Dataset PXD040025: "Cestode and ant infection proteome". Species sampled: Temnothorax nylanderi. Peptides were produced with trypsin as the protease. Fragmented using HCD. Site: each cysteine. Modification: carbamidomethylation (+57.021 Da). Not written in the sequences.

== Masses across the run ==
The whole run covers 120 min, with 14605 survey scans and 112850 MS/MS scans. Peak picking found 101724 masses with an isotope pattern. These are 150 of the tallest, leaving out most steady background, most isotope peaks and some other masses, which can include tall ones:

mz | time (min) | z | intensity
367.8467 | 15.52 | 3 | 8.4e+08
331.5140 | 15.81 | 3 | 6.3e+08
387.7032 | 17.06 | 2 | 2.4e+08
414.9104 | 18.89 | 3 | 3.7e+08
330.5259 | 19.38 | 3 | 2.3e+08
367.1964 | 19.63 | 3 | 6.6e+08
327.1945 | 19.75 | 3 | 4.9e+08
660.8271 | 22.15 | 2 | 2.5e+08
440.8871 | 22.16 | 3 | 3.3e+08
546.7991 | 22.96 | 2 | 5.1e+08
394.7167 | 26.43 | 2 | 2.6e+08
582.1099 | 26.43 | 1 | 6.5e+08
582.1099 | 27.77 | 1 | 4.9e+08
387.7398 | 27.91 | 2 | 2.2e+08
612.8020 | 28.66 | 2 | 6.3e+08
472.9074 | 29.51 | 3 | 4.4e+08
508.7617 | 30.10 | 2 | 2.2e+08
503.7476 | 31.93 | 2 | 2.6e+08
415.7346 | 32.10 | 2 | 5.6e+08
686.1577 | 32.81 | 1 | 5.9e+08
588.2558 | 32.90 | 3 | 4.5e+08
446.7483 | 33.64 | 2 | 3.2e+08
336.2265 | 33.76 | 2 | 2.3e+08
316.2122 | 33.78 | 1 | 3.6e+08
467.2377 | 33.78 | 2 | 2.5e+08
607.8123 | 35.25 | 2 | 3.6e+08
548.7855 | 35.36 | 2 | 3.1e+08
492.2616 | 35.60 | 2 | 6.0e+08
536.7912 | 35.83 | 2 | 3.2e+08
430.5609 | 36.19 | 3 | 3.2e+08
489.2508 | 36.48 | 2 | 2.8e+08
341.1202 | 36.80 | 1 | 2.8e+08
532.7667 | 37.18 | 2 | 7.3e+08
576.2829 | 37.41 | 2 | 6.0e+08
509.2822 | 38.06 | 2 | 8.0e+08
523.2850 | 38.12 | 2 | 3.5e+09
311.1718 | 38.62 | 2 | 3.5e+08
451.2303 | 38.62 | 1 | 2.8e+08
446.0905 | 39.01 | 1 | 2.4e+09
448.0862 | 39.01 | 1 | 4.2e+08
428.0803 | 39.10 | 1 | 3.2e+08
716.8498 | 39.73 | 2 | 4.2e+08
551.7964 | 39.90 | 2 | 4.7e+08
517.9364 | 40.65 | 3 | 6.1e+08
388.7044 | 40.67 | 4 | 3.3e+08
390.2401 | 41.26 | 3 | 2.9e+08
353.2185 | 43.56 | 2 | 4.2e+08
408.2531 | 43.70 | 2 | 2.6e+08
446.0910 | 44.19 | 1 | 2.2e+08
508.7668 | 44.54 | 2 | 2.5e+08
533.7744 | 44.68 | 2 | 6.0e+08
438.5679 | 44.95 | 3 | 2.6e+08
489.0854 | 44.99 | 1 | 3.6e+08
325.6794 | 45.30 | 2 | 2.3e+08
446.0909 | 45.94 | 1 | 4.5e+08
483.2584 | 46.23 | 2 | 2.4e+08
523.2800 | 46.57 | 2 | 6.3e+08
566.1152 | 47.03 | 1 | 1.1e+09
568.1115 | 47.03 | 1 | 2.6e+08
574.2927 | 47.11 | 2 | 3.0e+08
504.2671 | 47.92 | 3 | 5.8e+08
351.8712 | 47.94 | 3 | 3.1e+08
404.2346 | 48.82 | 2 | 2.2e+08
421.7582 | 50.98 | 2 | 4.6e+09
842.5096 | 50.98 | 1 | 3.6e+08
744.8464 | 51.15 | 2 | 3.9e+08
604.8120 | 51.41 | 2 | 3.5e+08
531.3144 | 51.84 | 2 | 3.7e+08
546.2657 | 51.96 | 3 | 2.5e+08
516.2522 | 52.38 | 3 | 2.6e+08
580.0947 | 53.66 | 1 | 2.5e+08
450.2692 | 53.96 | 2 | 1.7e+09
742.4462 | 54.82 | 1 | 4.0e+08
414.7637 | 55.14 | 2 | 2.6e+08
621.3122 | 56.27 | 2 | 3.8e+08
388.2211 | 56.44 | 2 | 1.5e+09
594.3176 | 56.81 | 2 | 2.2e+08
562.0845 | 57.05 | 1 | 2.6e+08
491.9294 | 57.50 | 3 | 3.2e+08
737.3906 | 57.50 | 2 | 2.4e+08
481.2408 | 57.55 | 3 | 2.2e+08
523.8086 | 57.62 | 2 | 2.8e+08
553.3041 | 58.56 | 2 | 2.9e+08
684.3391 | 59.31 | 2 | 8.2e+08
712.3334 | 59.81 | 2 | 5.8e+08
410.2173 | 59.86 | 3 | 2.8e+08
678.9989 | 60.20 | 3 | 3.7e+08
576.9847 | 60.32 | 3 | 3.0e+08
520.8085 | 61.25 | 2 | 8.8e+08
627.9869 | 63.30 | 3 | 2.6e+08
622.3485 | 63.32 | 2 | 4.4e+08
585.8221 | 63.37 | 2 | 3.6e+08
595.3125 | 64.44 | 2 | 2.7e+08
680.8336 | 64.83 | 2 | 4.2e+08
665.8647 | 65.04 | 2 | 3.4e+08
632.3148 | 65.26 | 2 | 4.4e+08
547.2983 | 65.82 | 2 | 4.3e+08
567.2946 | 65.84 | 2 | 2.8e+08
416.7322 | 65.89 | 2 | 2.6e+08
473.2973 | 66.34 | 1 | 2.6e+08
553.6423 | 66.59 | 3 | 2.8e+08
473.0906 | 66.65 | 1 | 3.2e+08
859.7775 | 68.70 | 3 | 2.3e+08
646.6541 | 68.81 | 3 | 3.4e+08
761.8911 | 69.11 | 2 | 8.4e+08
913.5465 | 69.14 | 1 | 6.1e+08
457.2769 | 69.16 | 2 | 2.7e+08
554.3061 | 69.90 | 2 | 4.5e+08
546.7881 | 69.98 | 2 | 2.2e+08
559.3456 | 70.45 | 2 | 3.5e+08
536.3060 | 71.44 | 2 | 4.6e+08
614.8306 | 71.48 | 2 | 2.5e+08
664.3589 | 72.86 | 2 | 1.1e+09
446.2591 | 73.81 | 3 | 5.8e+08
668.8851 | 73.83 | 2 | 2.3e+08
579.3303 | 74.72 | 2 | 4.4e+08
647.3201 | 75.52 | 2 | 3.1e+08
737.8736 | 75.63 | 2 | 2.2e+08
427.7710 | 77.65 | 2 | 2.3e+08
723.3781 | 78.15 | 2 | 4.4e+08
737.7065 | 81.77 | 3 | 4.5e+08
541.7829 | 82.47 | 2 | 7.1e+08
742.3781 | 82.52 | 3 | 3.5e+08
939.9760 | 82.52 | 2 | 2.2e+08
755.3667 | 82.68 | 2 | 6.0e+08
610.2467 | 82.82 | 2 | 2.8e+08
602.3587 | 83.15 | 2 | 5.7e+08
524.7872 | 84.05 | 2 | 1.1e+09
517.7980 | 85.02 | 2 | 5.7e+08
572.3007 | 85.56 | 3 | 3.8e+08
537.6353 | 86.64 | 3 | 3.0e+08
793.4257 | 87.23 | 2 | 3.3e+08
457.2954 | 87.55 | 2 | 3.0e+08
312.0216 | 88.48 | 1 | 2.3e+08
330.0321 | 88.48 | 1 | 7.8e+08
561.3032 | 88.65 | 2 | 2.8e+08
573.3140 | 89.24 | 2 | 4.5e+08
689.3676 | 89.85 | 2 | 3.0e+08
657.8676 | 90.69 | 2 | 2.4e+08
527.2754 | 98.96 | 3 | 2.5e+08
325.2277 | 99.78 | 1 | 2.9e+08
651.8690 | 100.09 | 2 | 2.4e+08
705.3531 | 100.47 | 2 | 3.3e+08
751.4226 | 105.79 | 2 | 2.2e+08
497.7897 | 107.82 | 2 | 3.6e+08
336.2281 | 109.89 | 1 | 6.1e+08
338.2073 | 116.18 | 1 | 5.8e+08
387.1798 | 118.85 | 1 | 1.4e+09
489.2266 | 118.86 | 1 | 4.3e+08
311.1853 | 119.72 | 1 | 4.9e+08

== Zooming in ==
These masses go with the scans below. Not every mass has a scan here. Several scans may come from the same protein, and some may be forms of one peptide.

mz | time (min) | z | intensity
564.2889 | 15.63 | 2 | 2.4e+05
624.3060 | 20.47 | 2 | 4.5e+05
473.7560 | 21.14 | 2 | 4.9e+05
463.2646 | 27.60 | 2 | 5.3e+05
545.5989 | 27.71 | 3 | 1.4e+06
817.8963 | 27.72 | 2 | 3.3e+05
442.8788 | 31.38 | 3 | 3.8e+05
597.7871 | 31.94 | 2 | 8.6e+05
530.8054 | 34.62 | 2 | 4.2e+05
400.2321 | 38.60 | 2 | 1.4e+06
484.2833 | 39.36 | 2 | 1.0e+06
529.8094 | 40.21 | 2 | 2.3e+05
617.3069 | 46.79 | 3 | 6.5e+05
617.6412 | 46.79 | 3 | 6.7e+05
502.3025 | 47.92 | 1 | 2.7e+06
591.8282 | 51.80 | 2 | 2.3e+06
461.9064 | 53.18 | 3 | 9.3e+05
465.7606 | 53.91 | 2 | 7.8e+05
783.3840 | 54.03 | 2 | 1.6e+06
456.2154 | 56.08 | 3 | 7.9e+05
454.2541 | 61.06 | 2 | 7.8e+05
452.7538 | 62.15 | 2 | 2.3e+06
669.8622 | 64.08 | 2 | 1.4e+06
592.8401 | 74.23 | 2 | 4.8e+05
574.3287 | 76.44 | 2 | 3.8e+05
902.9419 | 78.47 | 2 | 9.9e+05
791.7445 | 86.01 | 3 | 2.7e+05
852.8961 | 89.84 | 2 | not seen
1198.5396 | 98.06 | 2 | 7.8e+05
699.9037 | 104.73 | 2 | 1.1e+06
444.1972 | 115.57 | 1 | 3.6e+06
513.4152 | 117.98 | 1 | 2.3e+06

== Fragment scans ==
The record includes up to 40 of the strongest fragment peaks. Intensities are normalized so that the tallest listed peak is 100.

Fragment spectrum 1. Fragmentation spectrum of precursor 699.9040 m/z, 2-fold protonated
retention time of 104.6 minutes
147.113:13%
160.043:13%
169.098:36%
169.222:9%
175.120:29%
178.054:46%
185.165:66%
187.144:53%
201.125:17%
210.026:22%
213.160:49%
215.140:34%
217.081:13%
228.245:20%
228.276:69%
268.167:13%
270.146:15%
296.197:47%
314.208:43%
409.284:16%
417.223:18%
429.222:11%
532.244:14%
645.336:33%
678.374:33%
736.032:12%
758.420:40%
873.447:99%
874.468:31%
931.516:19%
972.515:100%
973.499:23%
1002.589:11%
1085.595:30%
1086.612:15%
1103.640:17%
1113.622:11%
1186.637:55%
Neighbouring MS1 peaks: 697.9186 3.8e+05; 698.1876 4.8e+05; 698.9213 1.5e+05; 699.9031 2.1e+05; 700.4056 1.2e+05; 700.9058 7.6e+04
Peak annotations: y1 175.120; a2 185.165; int(TI-CO) 187.144; int(VT) 201.125; b2 213.160; int(TI) 215.140; b3-H2O 296.197; b3 314.208; b4-H2O 409.284; y3 417.223; y4 532.244; y5 645.336; y6 758.420; y7 873.447; y8 972.515; y9 1085.595; y10 1186.637
Suggested sequence: LVTIVDIIDQNR (0.99)
Source protein: Large ribosomal subunit protein eL14 (LOC112464533, A0A6J1R2N6, Temnothorax curvispinosus)

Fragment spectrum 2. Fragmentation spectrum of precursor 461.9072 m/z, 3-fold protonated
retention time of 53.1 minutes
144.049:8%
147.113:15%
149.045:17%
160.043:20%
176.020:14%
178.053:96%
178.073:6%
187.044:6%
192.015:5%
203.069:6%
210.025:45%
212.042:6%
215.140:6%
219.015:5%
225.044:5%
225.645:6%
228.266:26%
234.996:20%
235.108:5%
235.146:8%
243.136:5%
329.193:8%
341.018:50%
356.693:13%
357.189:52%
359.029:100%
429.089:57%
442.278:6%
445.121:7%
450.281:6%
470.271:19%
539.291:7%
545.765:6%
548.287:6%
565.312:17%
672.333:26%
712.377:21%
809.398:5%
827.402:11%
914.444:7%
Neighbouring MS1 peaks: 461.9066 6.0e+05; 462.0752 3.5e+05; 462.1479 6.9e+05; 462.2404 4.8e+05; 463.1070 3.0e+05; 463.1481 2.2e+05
Peak annotations: y1 147.113; y3++ 225.645; a3 329.193; y5++ 356.693; b3 357.189; a4 442.278; y3 450.281; b4 470.271; b5-H2O 539.291; b9++ 545.765; y4-NH3 548.287; y4 565.312; b6 672.333; y5 712.377; y6-H2O 809.398; y6 827.402; y7 914.444
Suggested sequence: RAELSDFDRFK (0.99)
Source protein: Large ribosomal subunit protein eL14 (LOC112464533, A0A6J1R2N6, Temnothorax curvispinosus)

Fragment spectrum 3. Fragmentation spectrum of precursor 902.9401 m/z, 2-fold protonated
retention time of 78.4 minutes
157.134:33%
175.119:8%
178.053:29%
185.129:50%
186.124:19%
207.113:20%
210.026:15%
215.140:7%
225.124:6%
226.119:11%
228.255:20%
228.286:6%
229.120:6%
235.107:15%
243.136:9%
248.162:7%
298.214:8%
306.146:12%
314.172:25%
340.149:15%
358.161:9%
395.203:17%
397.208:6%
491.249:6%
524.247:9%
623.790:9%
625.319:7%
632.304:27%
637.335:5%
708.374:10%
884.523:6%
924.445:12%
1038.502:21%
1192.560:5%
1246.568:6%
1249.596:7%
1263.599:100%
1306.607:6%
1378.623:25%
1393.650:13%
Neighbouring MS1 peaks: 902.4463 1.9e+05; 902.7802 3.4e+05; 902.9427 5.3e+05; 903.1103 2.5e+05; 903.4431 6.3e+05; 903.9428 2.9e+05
Peak annotations: a2 157.134; y1 175.119; b2 185.129; int(LE-CO) 215.140; int(LE-H2O) 225.124; int(PQ) 226.119; int(LD) 229.120; int(LE) 243.136; b3 314.172; int(ELD-H2O) 340.149; int(ELD) 358.161; y3 395.203; y4 524.247; y11-NH3++ 623.790; y11++ 632.304; y5 637.335; y6 708.374; y8 924.445; y11-NH3 1246.568; y11 1263.599; y12 1378.623; b13-NH3 1393.650
Suggested sequence: ALELDPQNSEALEGYR (0.99)
Source protein: Stress-induced-phosphoprotein 1 (DBV15_04903, A0A4V3SBP7, Temnothorax longispinosus)

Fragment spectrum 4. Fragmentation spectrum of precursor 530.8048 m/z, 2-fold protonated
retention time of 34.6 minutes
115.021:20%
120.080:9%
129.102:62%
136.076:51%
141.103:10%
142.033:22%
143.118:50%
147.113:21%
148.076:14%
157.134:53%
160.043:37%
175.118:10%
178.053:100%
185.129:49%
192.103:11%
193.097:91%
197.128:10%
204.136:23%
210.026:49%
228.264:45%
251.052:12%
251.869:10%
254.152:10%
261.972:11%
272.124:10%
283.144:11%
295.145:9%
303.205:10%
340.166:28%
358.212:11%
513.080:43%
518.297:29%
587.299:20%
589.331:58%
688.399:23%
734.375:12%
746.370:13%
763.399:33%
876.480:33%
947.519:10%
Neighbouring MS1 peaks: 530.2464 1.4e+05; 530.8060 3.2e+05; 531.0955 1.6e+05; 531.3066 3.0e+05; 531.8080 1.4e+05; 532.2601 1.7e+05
Peak annotations: y1-H2O 129.102; y1 147.113; a2 157.134; b2 185.129; y2 204.136; b3-H2O 254.152; y3 303.205; y6 518.297; y7 589.331; y8 688.399; y10 876.480; y11 947.519
Suggested sequence: LASTVAGSAVGK (0.99)
Source protein: Transcription factor BTF3 (LOC112460661, A0A6J1QFU8, Temnothorax curvispinosus)

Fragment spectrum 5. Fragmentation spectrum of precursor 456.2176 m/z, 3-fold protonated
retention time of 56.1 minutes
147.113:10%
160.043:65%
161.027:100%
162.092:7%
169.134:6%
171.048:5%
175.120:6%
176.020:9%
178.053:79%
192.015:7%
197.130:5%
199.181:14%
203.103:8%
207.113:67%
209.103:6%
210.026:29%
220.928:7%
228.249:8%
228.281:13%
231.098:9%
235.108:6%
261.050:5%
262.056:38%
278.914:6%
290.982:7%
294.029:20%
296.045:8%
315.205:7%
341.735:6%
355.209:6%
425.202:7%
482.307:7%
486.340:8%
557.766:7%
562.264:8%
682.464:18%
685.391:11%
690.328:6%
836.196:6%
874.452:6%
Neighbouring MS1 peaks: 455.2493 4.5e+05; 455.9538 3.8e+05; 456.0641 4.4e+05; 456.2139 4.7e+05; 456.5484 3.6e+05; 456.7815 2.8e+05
Peak annotations: y1 147.113; a2 207.113; b2 235.108; y3 425.202; y9-H2O++ 557.766; y4 562.264; y5 690.328; y7 874.452
Suggested sequence: SFEEALQHYDK (0.90)
Source protein: Stress-induced-phosphoprotein 1 (DBV15_04903, A0A4V3SBP7, Temnothorax longispinosus)

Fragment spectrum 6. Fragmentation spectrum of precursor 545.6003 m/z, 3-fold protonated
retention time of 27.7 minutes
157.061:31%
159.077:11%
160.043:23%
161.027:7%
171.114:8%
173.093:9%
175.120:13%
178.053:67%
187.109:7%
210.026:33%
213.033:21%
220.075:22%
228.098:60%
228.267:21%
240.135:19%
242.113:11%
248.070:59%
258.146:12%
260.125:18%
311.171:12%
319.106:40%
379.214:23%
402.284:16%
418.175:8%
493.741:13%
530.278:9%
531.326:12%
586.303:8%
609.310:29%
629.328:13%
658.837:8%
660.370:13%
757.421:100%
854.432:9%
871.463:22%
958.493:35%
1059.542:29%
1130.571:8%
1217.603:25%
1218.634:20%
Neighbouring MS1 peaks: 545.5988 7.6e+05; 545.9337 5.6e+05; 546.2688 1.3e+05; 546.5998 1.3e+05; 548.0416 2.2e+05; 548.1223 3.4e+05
Peak annotations: int(SA) 159.077; int(AV) 171.114; int(AT) 173.093; int(VS) 187.109; a2 220.075; int(AVS-H2O) 240.135; int(SAT-H2O) 242.113; b2 248.070; int(AVS) 258.146; int(SAT) 260.125; b3 319.106; y6++ 379.214; y3 402.284; b4 418.175; y9++ 530.278; y4 531.326; y11++ 609.310; y12++ 658.837; y5 660.370; y6 757.421; y7-NH3 854.432; y7 871.463; y8 958.493; y9 1059.542; y10 1130.571; y11 1217.603
Suggested sequence: SCAVSATSNPEEVRK (0.99)
Source protein: Stress-induced-phosphoprotein 1 (DBV15_04903, A0A4V3SBP7, Temnothorax longispinosus)

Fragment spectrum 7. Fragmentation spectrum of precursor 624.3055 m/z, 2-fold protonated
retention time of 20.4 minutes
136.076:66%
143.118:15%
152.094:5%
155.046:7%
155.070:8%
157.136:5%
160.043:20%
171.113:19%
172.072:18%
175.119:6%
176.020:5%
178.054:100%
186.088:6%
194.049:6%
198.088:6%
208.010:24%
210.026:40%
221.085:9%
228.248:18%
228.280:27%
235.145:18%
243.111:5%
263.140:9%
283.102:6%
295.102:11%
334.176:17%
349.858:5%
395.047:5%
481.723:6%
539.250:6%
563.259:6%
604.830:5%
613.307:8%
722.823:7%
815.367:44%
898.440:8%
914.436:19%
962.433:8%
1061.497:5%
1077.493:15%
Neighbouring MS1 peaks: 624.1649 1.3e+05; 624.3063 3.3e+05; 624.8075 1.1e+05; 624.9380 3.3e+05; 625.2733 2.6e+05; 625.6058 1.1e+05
Peak annotations: imm. Y 136.076; a2 143.118; b2 171.113; b3 334.176; y10++ 539.250; y6 613.307; y8 815.367; y9 914.436; y10 1077.493
Suggested sequence: VAYVSDGSHQGK (0.75) / something else (0.25)
Source protein: Large ribosomal subunit protein eL14 (LOC112464533, A0A6J1R2N6, Temnothorax curvispinosus), if the peptide is right

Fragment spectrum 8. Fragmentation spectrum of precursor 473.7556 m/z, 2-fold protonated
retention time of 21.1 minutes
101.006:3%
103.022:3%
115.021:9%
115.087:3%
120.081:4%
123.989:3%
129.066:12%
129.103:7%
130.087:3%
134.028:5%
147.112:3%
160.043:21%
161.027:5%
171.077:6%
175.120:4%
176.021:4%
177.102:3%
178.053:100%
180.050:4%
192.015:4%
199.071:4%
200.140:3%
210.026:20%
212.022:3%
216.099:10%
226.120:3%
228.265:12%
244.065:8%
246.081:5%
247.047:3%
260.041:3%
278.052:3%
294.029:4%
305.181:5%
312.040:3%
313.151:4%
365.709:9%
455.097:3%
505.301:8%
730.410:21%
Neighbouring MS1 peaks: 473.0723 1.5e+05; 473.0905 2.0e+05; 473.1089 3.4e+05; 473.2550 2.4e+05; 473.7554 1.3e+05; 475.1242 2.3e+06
Peak annotations: y1-H2O 129.103; y1-NH3 130.087; y1 147.112; b2-NH3 199.071; b2 216.099; y3 305.181; b3 313.151; y7++ 365.709; y5 505.301; y7 730.410
Suggested sequence: TNPQSLGTK via the M+1 peak (0.98)
Source protein: Stress-induced-phosphoprotein 1 (DBV15_04903, A0A4V3SBP7, Temnothorax longispinosus)

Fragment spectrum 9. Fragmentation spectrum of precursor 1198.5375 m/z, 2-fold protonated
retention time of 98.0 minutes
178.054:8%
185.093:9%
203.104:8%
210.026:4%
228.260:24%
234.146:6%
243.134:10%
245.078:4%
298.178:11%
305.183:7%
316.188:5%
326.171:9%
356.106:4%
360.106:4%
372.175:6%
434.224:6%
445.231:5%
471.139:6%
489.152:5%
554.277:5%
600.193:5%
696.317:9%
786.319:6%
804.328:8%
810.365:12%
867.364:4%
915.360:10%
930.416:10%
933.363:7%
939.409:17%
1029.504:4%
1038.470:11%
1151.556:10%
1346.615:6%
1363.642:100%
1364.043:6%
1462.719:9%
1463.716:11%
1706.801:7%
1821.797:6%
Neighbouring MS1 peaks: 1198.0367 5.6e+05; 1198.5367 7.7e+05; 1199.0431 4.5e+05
Peak annotations: b2-H2O 185.093; b2 203.104; y2 234.146; int(LE) 243.134; int(ED) 245.078; b3-H2O 298.178; y3 305.183; b3 316.188; int(EVP) 326.171; int(EDD) 360.106; int(LEE) 372.175; y4 434.224; b4 445.231; y6 696.317; b7-H2O 786.319; b7 804.328; y7 810.365; b8-H2O 915.360; b8 933.363; y8 939.409; y9 1038.470; y10 1151.556; y12-NH3 1346.615; y12 1363.642; y13 1462.719; y13 isotope 1463.716; y15 1706.801; y16 1821.797
Suggested sequence: TTLEEDDEVPDLVENFDEASK via the M+1 peak (0.99)
Source protein: Transcription factor BTF3 (LOC112460661, A0A6J1QFU8, Temnothorax curvispinosus)

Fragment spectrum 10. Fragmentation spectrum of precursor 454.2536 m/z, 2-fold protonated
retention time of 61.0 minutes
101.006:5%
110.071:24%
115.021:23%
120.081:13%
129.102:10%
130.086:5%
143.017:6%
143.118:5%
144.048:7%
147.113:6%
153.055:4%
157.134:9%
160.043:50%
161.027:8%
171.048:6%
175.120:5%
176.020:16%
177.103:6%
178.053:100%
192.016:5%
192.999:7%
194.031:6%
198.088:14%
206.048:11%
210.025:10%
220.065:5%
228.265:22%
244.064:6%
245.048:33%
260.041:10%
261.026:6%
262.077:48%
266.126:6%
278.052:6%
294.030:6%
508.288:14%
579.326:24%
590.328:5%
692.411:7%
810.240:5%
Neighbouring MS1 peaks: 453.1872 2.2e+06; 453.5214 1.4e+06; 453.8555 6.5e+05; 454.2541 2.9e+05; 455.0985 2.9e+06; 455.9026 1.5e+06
Peak annotations: y1 175.120; b3-H2O 198.088; y4 508.288; y5 579.326; y6 692.411
Suggested sequence: GSALAYLGR (0.90)
Source protein: Stress-induced-phosphoprotein 1 (DBV15_04903, A0A4V3SBP7, Temnothorax longispinosus)

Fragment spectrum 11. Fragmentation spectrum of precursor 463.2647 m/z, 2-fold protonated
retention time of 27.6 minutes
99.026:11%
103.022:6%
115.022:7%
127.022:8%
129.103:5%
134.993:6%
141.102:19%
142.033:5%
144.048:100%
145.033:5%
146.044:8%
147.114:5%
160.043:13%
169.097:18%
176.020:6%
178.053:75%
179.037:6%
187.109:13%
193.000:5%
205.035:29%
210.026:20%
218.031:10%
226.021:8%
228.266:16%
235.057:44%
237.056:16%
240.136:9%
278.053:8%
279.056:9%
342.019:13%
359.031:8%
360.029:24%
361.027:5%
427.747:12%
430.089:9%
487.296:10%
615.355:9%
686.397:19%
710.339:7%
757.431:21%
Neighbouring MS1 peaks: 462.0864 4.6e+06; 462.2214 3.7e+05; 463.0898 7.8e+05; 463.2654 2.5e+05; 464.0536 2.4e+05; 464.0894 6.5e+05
Peak annotations: a2 141.102; b2 169.097; b3 240.136; y9++ 427.747; y5 487.296; y6 615.355; y7 686.397; y8 757.431
Suggested sequence: APAAQAGALR (0.99)
Source protein: Polyadenylate-binding protein (DBV15_04654, A0A4S2JPU5, Temnothorax longispinosus)

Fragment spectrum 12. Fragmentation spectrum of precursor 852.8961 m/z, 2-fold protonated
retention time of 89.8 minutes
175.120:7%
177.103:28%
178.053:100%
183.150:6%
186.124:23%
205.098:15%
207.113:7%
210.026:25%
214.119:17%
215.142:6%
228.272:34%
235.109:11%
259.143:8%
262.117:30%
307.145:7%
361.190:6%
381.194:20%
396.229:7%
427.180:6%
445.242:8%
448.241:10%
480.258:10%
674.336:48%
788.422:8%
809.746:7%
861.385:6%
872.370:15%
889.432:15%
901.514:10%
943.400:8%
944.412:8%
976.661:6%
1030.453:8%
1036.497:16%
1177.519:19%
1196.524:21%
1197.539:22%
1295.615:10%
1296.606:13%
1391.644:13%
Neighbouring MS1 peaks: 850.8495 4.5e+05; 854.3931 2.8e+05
Peak annotations: a2 177.103; b2 205.098; b3 262.117; int(PEEA) 427.180; y4 448.241; y6 674.336; y8 889.432; b9 1030.453; y9 1036.497; y10 1196.524; y11 1295.615
Suggested sequence: GFGFVCFSQPEEATK via the M+1 peak (0.99)
Source protein: Polyadenylate-binding protein (DBV15_04654, A0A4S2JPU5, Temnothorax longispinosus)

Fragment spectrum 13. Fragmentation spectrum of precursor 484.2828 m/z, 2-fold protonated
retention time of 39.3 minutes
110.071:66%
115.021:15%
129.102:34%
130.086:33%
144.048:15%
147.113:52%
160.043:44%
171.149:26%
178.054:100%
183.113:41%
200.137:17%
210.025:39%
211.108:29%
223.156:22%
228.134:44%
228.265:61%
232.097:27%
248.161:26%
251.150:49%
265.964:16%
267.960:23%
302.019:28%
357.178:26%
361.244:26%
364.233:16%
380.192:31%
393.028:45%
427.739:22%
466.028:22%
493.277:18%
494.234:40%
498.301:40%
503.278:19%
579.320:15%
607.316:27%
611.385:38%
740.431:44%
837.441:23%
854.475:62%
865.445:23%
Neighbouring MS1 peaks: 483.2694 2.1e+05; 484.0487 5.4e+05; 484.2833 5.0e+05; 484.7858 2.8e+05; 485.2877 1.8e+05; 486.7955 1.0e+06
Peak annotations: imm. H 110.071; y1-H2O 129.102; y1-NH3 130.086; y1 147.113; a2 200.137; b2-NH3 211.108; int(LH-CO) 223.156; b2 228.134; y2 248.161; int(LH) 251.150; b3 357.178; y3 361.244; int(LHL) 364.233; int(ELH) 380.192; y7++ 427.739; int(ELHL) 493.277; int(NELH) 494.234; y4 498.301; b5 607.316; y5 611.385; y6 740.431; y7-NH3 837.441; y7 854.475
Suggested sequence: LNELHLTK (0.99)
Source protein: Large ribosomal subunit protein eL14 (LOC112464533, A0A6J1R2N6, Temnothorax curvispinosus)

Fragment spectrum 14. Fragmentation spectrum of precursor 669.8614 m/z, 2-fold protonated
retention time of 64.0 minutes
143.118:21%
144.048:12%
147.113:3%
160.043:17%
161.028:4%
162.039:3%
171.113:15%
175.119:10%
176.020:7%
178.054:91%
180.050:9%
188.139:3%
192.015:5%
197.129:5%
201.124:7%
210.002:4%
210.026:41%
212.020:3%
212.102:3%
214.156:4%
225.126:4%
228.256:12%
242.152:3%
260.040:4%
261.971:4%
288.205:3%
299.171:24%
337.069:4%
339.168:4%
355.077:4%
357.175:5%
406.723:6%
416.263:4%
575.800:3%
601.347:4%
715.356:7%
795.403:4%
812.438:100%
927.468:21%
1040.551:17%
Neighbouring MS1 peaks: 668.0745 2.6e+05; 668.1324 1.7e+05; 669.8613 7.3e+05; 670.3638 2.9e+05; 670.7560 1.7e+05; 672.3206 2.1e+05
Peak annotations: a2 143.118; b2 171.113; y1 175.119; int(PN) 212.102; int(LQ-CO) 214.156; int(LQ) 242.152; y2 288.205; b3 299.171; int(QLD) 357.175; y7++ 406.723; y3 416.263; y10-H2O++ 575.800; y5 601.347; y7 812.438; y8 927.468; y9 1040.551
Suggested sequence: GLQLDPNNAQLR (0.99)
Source protein: Stress-induced-phosphoprotein 1 (DBV15_04903, A0A4V3SBP7, Temnothorax longispinosus)

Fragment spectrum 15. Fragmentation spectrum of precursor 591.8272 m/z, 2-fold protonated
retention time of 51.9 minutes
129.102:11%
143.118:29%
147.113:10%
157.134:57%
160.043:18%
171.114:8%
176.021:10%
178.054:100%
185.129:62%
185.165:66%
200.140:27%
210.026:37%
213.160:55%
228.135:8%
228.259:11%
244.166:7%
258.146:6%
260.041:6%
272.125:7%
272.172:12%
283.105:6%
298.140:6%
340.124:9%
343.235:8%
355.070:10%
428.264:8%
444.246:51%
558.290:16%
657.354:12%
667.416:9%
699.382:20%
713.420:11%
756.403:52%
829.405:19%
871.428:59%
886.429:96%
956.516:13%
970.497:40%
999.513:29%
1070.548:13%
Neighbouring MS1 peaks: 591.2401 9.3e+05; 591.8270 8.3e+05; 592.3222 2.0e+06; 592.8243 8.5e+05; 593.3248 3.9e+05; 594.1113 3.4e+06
Peak annotations: a2 185.165; b2 213.160; int(VDG) 272.125; y2 272.172; y4 428.264; y7 699.382; y8 756.403; y9 871.428; y10 970.497
Suggested sequence: VLVDGPSSGVPR (0.99)
Source protein: Large ribosomal subunit protein eL14 (LOC112464533, A0A6J1R2N6, Temnothorax curvispinosus)

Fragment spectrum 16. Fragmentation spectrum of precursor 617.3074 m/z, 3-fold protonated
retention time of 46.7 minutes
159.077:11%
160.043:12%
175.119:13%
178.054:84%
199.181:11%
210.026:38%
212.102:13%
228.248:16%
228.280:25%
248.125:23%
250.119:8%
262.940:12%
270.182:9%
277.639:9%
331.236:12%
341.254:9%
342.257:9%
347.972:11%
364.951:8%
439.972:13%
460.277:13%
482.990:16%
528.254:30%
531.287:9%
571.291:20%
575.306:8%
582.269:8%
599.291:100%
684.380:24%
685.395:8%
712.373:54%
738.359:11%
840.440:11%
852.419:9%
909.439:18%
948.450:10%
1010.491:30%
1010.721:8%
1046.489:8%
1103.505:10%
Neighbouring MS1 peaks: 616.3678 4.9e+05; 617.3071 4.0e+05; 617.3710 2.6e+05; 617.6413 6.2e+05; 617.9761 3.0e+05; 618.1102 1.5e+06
Peak annotations: int(TG) 159.077; y3 331.236; y4 460.277; b5 528.254; y5 575.306; b6-NH3 582.269; b6 599.291; a7 684.380; b7 712.373; y6 738.359; b8 840.440; y7 852.419; y8 909.439; y9 1010.491
Suggested sequence: ERGNAALQTGNYDEAIK (0.99)
Source protein: Stress-induced-phosphoprotein 1 (DBV15_04903, A0A4V3SBP7, Temnothorax longispinosus)

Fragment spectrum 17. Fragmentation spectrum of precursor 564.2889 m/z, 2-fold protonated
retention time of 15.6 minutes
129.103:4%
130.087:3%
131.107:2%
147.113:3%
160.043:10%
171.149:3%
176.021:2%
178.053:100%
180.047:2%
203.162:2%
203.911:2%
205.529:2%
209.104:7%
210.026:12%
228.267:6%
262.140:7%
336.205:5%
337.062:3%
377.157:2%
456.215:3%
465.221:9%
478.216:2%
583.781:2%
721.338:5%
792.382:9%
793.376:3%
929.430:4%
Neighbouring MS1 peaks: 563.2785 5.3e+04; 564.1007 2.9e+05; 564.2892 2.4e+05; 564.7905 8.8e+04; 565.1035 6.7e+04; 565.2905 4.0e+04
Peak annotations: y1-H2O 129.103; y1-NH3 130.087; y1 147.113; a2 171.149; y2 262.140; b3 336.205; y9-H2O++ 456.215; y9++ 465.221; y4 478.216; y7 721.338; y8 792.382; y9 929.430
Suggested sequence: VVHATAATDDK (0.99)
Source protein: Transcription factor BTF3 (LOC112460661, A0A6J1QFU8, Temnothorax curvispinosus)

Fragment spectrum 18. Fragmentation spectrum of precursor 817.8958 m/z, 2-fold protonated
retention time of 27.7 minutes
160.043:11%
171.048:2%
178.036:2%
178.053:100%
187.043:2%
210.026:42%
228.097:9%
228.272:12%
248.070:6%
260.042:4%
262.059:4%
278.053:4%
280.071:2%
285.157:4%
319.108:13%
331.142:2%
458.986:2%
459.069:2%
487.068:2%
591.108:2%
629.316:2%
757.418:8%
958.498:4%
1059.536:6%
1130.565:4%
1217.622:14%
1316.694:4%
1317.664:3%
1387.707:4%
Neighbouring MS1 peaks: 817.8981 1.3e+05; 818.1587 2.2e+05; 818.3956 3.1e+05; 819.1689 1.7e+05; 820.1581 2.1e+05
Same neutral mass as scan 6, at another charge and at about the same time. Recurring here: that scan's b2, b3, y6, y8, y9, y10 and y11.
Peak annotations: b2 248.070; b3 319.108; int(CAV) 331.142; y6 757.418; y8 958.498; y9 1059.536; y10 1130.565; y11 1217.622; y12 1316.694; y13 1387.707
Suggested sequence: SCAVSATSNPEEVRK (0.99)
Source protein: Stress-induced-phosphoprotein 1 (DBV15_04903, A0A4V3SBP7, Temnothorax longispinosus)

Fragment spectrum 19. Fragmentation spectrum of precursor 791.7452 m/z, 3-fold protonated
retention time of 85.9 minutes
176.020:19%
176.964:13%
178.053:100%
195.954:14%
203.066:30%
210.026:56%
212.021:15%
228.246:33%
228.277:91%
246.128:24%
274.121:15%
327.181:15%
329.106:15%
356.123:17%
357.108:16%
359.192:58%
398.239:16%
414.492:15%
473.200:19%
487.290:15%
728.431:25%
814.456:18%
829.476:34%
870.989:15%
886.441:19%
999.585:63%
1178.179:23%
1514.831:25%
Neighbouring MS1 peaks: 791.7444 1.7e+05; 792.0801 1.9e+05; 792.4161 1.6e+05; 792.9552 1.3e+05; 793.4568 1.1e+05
Peak annotations: b2 203.066; int(CL-CO) 246.128; int(CL) 274.121; b4-H2O 356.123; b4-NH3 357.108; y3 359.192; int(NIGL) 398.239; b5 473.200; y4 487.290; y7 728.431; y16++ 814.456; y8 829.476; y17++ 870.989; y10 999.585; y15 1514.831
Suggested sequence: SDGNVCLLSNSNIGLTGALKPDK (0.90)
Source protein: limulus clotting factor C (LOC112451927, A0A6J1PDX9, Temnothorax curvispinosus)

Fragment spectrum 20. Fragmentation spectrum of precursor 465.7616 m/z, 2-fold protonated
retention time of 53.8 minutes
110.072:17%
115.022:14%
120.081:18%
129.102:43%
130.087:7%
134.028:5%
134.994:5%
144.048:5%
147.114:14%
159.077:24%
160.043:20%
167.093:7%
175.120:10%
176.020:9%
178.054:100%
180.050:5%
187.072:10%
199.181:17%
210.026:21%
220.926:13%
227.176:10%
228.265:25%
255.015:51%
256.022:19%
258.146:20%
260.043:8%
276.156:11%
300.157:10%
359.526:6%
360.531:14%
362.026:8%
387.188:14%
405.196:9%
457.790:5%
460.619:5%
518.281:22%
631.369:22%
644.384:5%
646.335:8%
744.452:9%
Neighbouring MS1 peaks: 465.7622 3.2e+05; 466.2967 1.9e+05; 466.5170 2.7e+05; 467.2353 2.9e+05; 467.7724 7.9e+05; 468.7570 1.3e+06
Peak annotations: y1-H2O 129.102; y1-NH3 130.087; y1 147.114; a2 159.077; b2 187.072; y2-H2O 258.146; y2 276.156; b3 300.157; y3-H2O 387.188; y3 405.196; y4 518.281; y5 631.369; y6 744.452
Suggested sequence: DAIIIEEK (0.99)
Source protein: Transcription factor BTF3 (LOC112460661, A0A6J1QFU8, Temnothorax curvispinosus)

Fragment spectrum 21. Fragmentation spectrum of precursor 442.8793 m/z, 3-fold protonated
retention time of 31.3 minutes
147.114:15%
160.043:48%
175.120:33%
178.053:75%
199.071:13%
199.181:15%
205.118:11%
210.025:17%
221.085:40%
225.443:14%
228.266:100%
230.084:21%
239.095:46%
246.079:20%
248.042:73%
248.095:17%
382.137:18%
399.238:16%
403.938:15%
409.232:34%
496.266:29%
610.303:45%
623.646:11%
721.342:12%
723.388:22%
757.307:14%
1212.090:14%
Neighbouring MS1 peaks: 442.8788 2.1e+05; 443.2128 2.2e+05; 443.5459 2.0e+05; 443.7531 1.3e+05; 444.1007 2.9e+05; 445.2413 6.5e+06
Peak annotations: y1 175.120; b2-H2O 199.071; y3++ 205.118; y3 409.232; y4 496.266; y5 610.303; y6 723.388
Suggested sequence: ESNCLINSPHR (0.99)
Source protein: Protein transport protein Sec31A isoform X1 (LOC112455548, A0A6J1PWX3, Temnothorax curvispinosus)

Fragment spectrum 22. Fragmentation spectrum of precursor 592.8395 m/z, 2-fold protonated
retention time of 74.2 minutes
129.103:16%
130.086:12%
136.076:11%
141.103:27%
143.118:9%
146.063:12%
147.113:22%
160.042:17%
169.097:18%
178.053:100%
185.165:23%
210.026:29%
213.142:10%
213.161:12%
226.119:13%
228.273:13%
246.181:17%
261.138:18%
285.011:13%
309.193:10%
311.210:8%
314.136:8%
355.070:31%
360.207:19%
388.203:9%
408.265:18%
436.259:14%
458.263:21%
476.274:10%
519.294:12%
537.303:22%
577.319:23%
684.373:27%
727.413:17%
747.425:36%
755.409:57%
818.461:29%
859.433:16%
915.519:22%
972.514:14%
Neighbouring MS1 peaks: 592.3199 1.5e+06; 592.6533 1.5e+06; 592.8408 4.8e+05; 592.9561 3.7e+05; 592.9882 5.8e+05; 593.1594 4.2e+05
Peak annotations: y1-H2O 129.103; y1-NH3 130.086; y1 147.113; a2 185.165; b2 213.161; y7 859.433; y8 972.514
Suggested sequence: LVLCENPVLK (0.90)
Source protein: Protein transport protein Sec31A isoform X1 (LOC112455548, A0A6J1PWX3, Temnothorax curvispinosus)

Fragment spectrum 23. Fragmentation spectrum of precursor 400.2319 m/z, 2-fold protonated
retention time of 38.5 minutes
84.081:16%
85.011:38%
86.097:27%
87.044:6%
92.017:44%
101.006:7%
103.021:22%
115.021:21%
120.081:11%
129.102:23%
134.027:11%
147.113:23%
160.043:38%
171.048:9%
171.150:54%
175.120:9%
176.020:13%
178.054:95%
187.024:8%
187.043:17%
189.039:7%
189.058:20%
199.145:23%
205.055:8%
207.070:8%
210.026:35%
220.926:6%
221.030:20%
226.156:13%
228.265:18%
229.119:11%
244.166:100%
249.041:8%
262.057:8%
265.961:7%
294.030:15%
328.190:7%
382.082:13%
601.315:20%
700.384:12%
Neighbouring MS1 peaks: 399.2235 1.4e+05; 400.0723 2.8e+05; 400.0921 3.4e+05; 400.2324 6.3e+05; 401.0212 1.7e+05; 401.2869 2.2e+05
Peak annotations: imm. K-NH3 84.081; imm. L/I 86.097; y1-H2O 129.102; y1 147.113; a2 171.150; b2 199.145; y2-H2O 226.156; y2 244.166; b3 328.190; y5 601.315; y6 700.384
Suggested sequence: VVELDPK (0.95)
Source protein: Stress-induced-phosphoprotein 1 (DBV15_04903, A0A4V3SBP7, Temnothorax longispinosus)

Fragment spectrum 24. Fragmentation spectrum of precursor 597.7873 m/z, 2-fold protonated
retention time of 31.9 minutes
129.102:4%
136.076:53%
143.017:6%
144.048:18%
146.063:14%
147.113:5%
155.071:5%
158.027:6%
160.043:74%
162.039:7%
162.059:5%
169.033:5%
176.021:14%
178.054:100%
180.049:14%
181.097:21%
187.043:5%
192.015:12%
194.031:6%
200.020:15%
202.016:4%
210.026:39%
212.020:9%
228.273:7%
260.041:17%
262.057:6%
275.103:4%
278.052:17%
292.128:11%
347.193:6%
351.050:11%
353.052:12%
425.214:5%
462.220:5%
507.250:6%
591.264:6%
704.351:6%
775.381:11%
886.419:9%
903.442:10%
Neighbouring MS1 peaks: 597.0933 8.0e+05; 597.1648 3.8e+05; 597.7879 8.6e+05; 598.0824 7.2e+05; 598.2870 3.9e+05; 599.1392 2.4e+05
Peak annotations: y1-H2O 129.102; imm. Y 136.076; y1 147.113; b2-NH3 275.103; b2 292.128; y3 347.193; y4 462.220; y9-H2O++ 507.250; y5 591.264; y6 704.351; y7 775.381; y8-NH3 886.419; y8 903.442
Suggested sequence: YQQALEDAEK (0.99)
Source protein: Stress-induced-phosphoprotein 1 (DBV15_04903, A0A4V3SBP7, Temnothorax longispinosus)

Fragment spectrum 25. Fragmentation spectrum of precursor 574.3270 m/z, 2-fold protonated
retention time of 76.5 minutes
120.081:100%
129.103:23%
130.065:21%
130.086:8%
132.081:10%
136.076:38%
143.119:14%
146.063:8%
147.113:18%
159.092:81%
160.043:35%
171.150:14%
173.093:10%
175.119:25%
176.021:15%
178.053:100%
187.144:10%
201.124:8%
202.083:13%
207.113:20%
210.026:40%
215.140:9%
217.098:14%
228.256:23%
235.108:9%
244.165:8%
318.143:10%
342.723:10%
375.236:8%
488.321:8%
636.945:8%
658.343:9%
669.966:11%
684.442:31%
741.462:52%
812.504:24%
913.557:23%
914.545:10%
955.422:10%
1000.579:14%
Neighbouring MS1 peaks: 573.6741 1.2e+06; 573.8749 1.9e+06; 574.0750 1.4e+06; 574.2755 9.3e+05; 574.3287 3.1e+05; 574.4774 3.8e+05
Peak annotations: imm. F 120.081; y1 175.119; a2 207.113; b2-H2O 217.098; b2 235.108; b3-H2O 318.143; y6++ 342.723; y3 375.236; y4 488.321; y6 684.442; y7 741.462; y8 812.504; y9 913.557; y10 1000.579
Suggested sequence: FSTAGPVLSIR (0.99)
Source protein: Polyadenylate-binding protein (DBV15_04654, A0A4S2JPU5, Temnothorax longispinosus)

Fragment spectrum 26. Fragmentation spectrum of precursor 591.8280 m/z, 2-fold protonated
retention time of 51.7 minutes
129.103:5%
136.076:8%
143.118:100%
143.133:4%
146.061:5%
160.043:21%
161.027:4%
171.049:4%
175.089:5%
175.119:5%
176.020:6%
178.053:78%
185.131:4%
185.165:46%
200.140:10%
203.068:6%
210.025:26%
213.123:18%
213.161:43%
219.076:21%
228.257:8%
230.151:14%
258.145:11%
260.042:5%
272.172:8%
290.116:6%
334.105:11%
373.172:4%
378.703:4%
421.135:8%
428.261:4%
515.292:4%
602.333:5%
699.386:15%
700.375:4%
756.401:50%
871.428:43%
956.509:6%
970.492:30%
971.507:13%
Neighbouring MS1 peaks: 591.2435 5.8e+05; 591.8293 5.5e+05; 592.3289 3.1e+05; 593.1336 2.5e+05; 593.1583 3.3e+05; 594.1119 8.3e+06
Same precursor as scan 15 and at about the same time. Shared peaks include that scan's b2, y2, y4, y7, y8, y9 and y10.
Peak annotations: y1 175.119; a2 185.165; b2 213.161; y2 272.172; y8++ 378.703; y4 428.261; y5 515.292; y6 602.333; y7 699.386; y8 756.401; y9 871.428; y10 970.492
Suggested sequence: VLVDGPSSGVPR (0.99)
Source protein: Large ribosomal subunit protein eL14 (LOC112464533, A0A6J1R2N6, Temnothorax curvispinosus)

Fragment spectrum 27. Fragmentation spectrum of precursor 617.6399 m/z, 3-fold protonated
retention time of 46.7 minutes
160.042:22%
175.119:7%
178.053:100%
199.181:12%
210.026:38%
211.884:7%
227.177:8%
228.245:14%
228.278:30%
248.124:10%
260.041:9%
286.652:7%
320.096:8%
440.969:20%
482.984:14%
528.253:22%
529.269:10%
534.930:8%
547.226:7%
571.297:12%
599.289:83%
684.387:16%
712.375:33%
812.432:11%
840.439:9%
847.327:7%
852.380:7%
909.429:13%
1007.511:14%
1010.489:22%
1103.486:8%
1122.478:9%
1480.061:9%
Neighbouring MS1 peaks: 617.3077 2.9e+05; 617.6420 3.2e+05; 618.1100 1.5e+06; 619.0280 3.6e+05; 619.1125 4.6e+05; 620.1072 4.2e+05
Peak annotations: b5 528.253; a6 571.297; b6 599.289; b7 712.375; b8 840.439; y8 909.429; y9 1010.489
Suggested sequence: ERGNAALQTGNYDEAIK via the M+1 peak (0.90)
Source protein: Stress-induced-phosphoprotein 1 (DBV15_04903, A0A4V3SBP7, Temnothorax longispinosus)

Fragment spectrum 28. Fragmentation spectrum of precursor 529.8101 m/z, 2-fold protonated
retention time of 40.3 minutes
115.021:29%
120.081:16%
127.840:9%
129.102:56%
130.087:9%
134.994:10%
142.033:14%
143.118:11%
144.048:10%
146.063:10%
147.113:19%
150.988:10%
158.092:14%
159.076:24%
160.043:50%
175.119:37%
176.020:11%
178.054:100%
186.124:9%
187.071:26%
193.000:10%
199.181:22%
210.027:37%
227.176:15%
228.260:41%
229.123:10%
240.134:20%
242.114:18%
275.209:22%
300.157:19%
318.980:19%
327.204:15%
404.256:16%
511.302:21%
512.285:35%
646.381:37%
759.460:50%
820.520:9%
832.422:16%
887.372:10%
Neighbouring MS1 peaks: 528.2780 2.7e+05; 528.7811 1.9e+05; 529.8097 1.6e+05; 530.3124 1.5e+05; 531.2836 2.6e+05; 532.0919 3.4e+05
Compared with scan 20, this peptide measures about 128.10 Da heavier. Recurring here: that scan's b2, b3 and y1. Shifted by that mass: scan 20's y2 to 404.256 (y3 here), y4 to 646.381 (y5 here), y5 to 759.460 (y6 here).
Peak annotations: y1-H2O 129.102; y1-NH3 130.087; y1 147.113; a2 159.076; b2 187.071; y2 275.209; b3 300.157; y3 404.256; y5 646.381; y6 759.460
Suggested sequence: DAIIIEEKK (0.90)
Source protein: Transcription factor BTF3 (LOC112460661, A0A6J1QFU8, Temnothorax curvispinosus)

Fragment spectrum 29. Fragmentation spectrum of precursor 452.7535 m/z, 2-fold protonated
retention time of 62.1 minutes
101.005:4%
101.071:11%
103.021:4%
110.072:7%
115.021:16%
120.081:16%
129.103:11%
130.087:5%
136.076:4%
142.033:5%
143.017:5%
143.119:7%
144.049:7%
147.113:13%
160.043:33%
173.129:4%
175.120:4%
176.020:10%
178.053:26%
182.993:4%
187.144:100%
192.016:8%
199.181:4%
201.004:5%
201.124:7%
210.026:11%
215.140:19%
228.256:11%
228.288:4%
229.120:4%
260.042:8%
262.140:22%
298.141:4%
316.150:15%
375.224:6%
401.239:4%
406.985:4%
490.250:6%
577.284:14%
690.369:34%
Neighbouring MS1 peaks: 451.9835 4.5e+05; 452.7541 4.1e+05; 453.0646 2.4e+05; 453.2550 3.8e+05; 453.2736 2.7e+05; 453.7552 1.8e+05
Peak annotations: y1-H2O 129.103; y1-NH3 130.087; y1 147.113; int(LS-CO) 173.129; a2 187.144; int(LS) 201.124; b2 215.140; int(DI) 229.120; y2 262.140; int(LSD-H2O) 298.141; int(LSD) 316.150; y3 375.224; y4 490.250; y5 577.284; y6 690.369
Suggested sequence: TLLSDIDK (0.99)
Source protein: Stress-induced-phosphoprotein 1 (DBV15_04903, A0A4V3SBP7, Temnothorax longispinosus)

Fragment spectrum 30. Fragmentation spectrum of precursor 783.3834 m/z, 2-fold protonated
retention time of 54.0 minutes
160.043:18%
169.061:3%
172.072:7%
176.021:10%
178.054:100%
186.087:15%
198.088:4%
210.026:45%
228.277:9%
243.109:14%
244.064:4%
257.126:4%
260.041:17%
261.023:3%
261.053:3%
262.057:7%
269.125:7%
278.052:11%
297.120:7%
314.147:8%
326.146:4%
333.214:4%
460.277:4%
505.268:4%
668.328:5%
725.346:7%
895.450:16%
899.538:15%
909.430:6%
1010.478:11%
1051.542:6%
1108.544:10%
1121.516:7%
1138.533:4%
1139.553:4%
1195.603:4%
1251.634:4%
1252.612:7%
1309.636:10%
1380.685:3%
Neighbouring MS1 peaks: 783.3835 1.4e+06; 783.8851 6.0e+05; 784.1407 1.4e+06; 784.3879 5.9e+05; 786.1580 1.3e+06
Peak annotations: b2 172.072; b3 243.109; b4-NH3 297.120; b4 314.147; y4 460.277; y8 909.430; y9 1010.478; y10-NH3 1121.516; y10 1138.533; y11 1251.634
Suggested sequence: GNAALQTGNYDEAIK via the M+1 peak (0.99)
Source protein: Stress-induced-phosphoprotein 1 (DBV15_04903, A0A4V3SBP7, Temnothorax longispinosus)

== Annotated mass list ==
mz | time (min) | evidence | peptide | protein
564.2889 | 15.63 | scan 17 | VVHATAATDDK | Transcription factor BTF3 (A0A6J1QFU8)
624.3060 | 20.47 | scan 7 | VAYVSDGSHQGK (uncertain) | Large ribosomal subunit protein eL14 (A0A6J1R2N6), if the peptide is right
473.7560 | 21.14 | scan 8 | TNPQSLGTK via the M+1 peak | Stress-induced-phosphoprotein 1 (A0A4V3SBP7)
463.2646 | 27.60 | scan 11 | APAAQAGALR | Polyadenylate-binding protein (A0A4S2JPU5)
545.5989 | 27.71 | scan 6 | SCAVSATSNPEEVRK | Stress-induced-phosphoprotein 1 (A0A4V3SBP7)
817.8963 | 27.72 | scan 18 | SCAVSATSNPEEVRK | Stress-induced-phosphoprotein 1 (A0A4V3SBP7)
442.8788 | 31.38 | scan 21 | ESNCLINSPHR | Protein transport protein Sec31A isoform X1 (A0A6J1PWX3)
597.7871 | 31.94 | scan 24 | YQQALEDAEK | Stress-induced-phosphoprotein 1 (A0A4V3SBP7)
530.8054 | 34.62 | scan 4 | LASTVAGSAVGK | Transcription factor BTF3 (A0A6J1QFU8)
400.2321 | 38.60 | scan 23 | VVELDPK | Stress-induced-phosphoprotein 1 (A0A4V3SBP7)
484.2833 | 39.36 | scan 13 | LNELHLTK | Large ribosomal subunit protein eL14 (A0A6J1R2N6)
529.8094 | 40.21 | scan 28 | DAIIIEEKK | Transcription factor BTF3 (A0A6J1QFU8)
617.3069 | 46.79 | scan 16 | ERGNAALQTGNYDEAIK | Stress-induced-phosphoprotein 1 (A0A4V3SBP7)
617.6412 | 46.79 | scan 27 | ERGNAALQTGNYDEAIK via the M+1 peak | Stress-induced-phosphoprotein 1 (A0A4V3SBP7)
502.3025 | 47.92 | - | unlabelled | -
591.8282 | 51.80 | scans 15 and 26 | VLVDGPSSGVPR | Large ribosomal subunit protein eL14 (A0A6J1R2N6)
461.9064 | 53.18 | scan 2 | RAELSDFDRFK | Large ribosomal subunit protein eL14 (A0A6J1R2N6)
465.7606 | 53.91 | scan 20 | DAIIIEEK | Transcription factor BTF3 (A0A6J1QFU8)
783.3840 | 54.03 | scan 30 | GNAALQTGNYDEAIK via the M+1 peak | Stress-induced-phosphoprotein 1 (A0A4V3SBP7)
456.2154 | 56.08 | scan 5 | SFEEALQHYDK | Stress-induced-phosphoprotein 1 (A0A4V3SBP7)
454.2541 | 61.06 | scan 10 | GSALAYLGR | Stress-induced-phosphoprotein 1 (A0A4V3SBP7)
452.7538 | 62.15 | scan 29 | TLLSDIDK | Stress-induced-phosphoprotein 1 (A0A4V3SBP7)
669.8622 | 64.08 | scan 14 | GLQLDPNNAQLR | Stress-induced-phosphoprotein 1 (A0A4V3SBP7)
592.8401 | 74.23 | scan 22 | LVLCENPVLK | Protein transport protein Sec31A isoform X1 (A0A6J1PWX3)
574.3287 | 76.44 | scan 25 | FSTAGPVLSIR | Polyadenylate-binding protein (A0A4S2JPU5)
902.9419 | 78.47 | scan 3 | ALELDPQNSEALEGYR | Stress-induced-phosphoprotein 1 (A0A4V3SBP7)
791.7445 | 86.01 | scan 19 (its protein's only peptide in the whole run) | SDGNVCLLSNSNIGLTGALKPDK | limulus clotting factor C (A0A6J1PDX9) (rests on one peptide)
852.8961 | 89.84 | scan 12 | GFGFVCFSQPEEATK via the M+1 peak | Polyadenylate-binding protein (A0A4S2JPU5)
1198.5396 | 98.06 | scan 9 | TTLEEDDEVPDLVENFDEASK via the M+1 peak | Transcription factor BTF3 (A0A6J1QFU8)
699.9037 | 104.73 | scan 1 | LVTIVDIIDQNR | Large ribosomal subunit protein eL14 (A0A6J1R2N6)
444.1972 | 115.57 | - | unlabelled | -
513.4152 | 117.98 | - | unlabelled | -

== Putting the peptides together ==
- Scans 1, 2, 13, 15 and 26: 4 peptides of Large ribosomal subunit protein eL14 (LOC112464533, A0A6J1R2N6, Temnothorax curvispinosus). These scans cover residues 24-47, 52-59 and 101-111 of its 155 residues. Scan 7 may belong here too.
- Scans 3, 5, 6, 8, 10, 14, 16, 18, 23, 24, 27, 29 and 30: 11 peptides of Stress-induced-phosphoprotein 1 (DBV15_04903, A0A4V3SBP7, Temnothorax longispinosus). These scans cover residues 10-26, 55-64, 80-88, 99-110, 161-169, 242-252, 339-346, 422-428 and 456-486 of its 542 residues.
- Scans 4, 9, 17, 20 and 28: 5 peptides of Transcription factor BTF3 (LOC112460661, A0A6J1QFU8, Temnothorax curvispinosus). These scans cover residues 27-37, 116-148 and 169-177 of its 186 residues.
- Scans 11, 12 and 25: 3 peptides of Polyadenylate-binding protein (DBV15_04654, A0A4S2JPU5, Temnothorax longispinosus). These scans cover residues 981-991, 1286-1300 and 1417-1426 of its 2182 residues.
- Scans 21 and 22: 2 peptides of Protein transport protein Sec31A isoform X1 (LOC112455548, A0A6J1PWX3, Temnothorax curvispinosus). These scans cover residues 106-116 and 658-667 of its 1239 residues.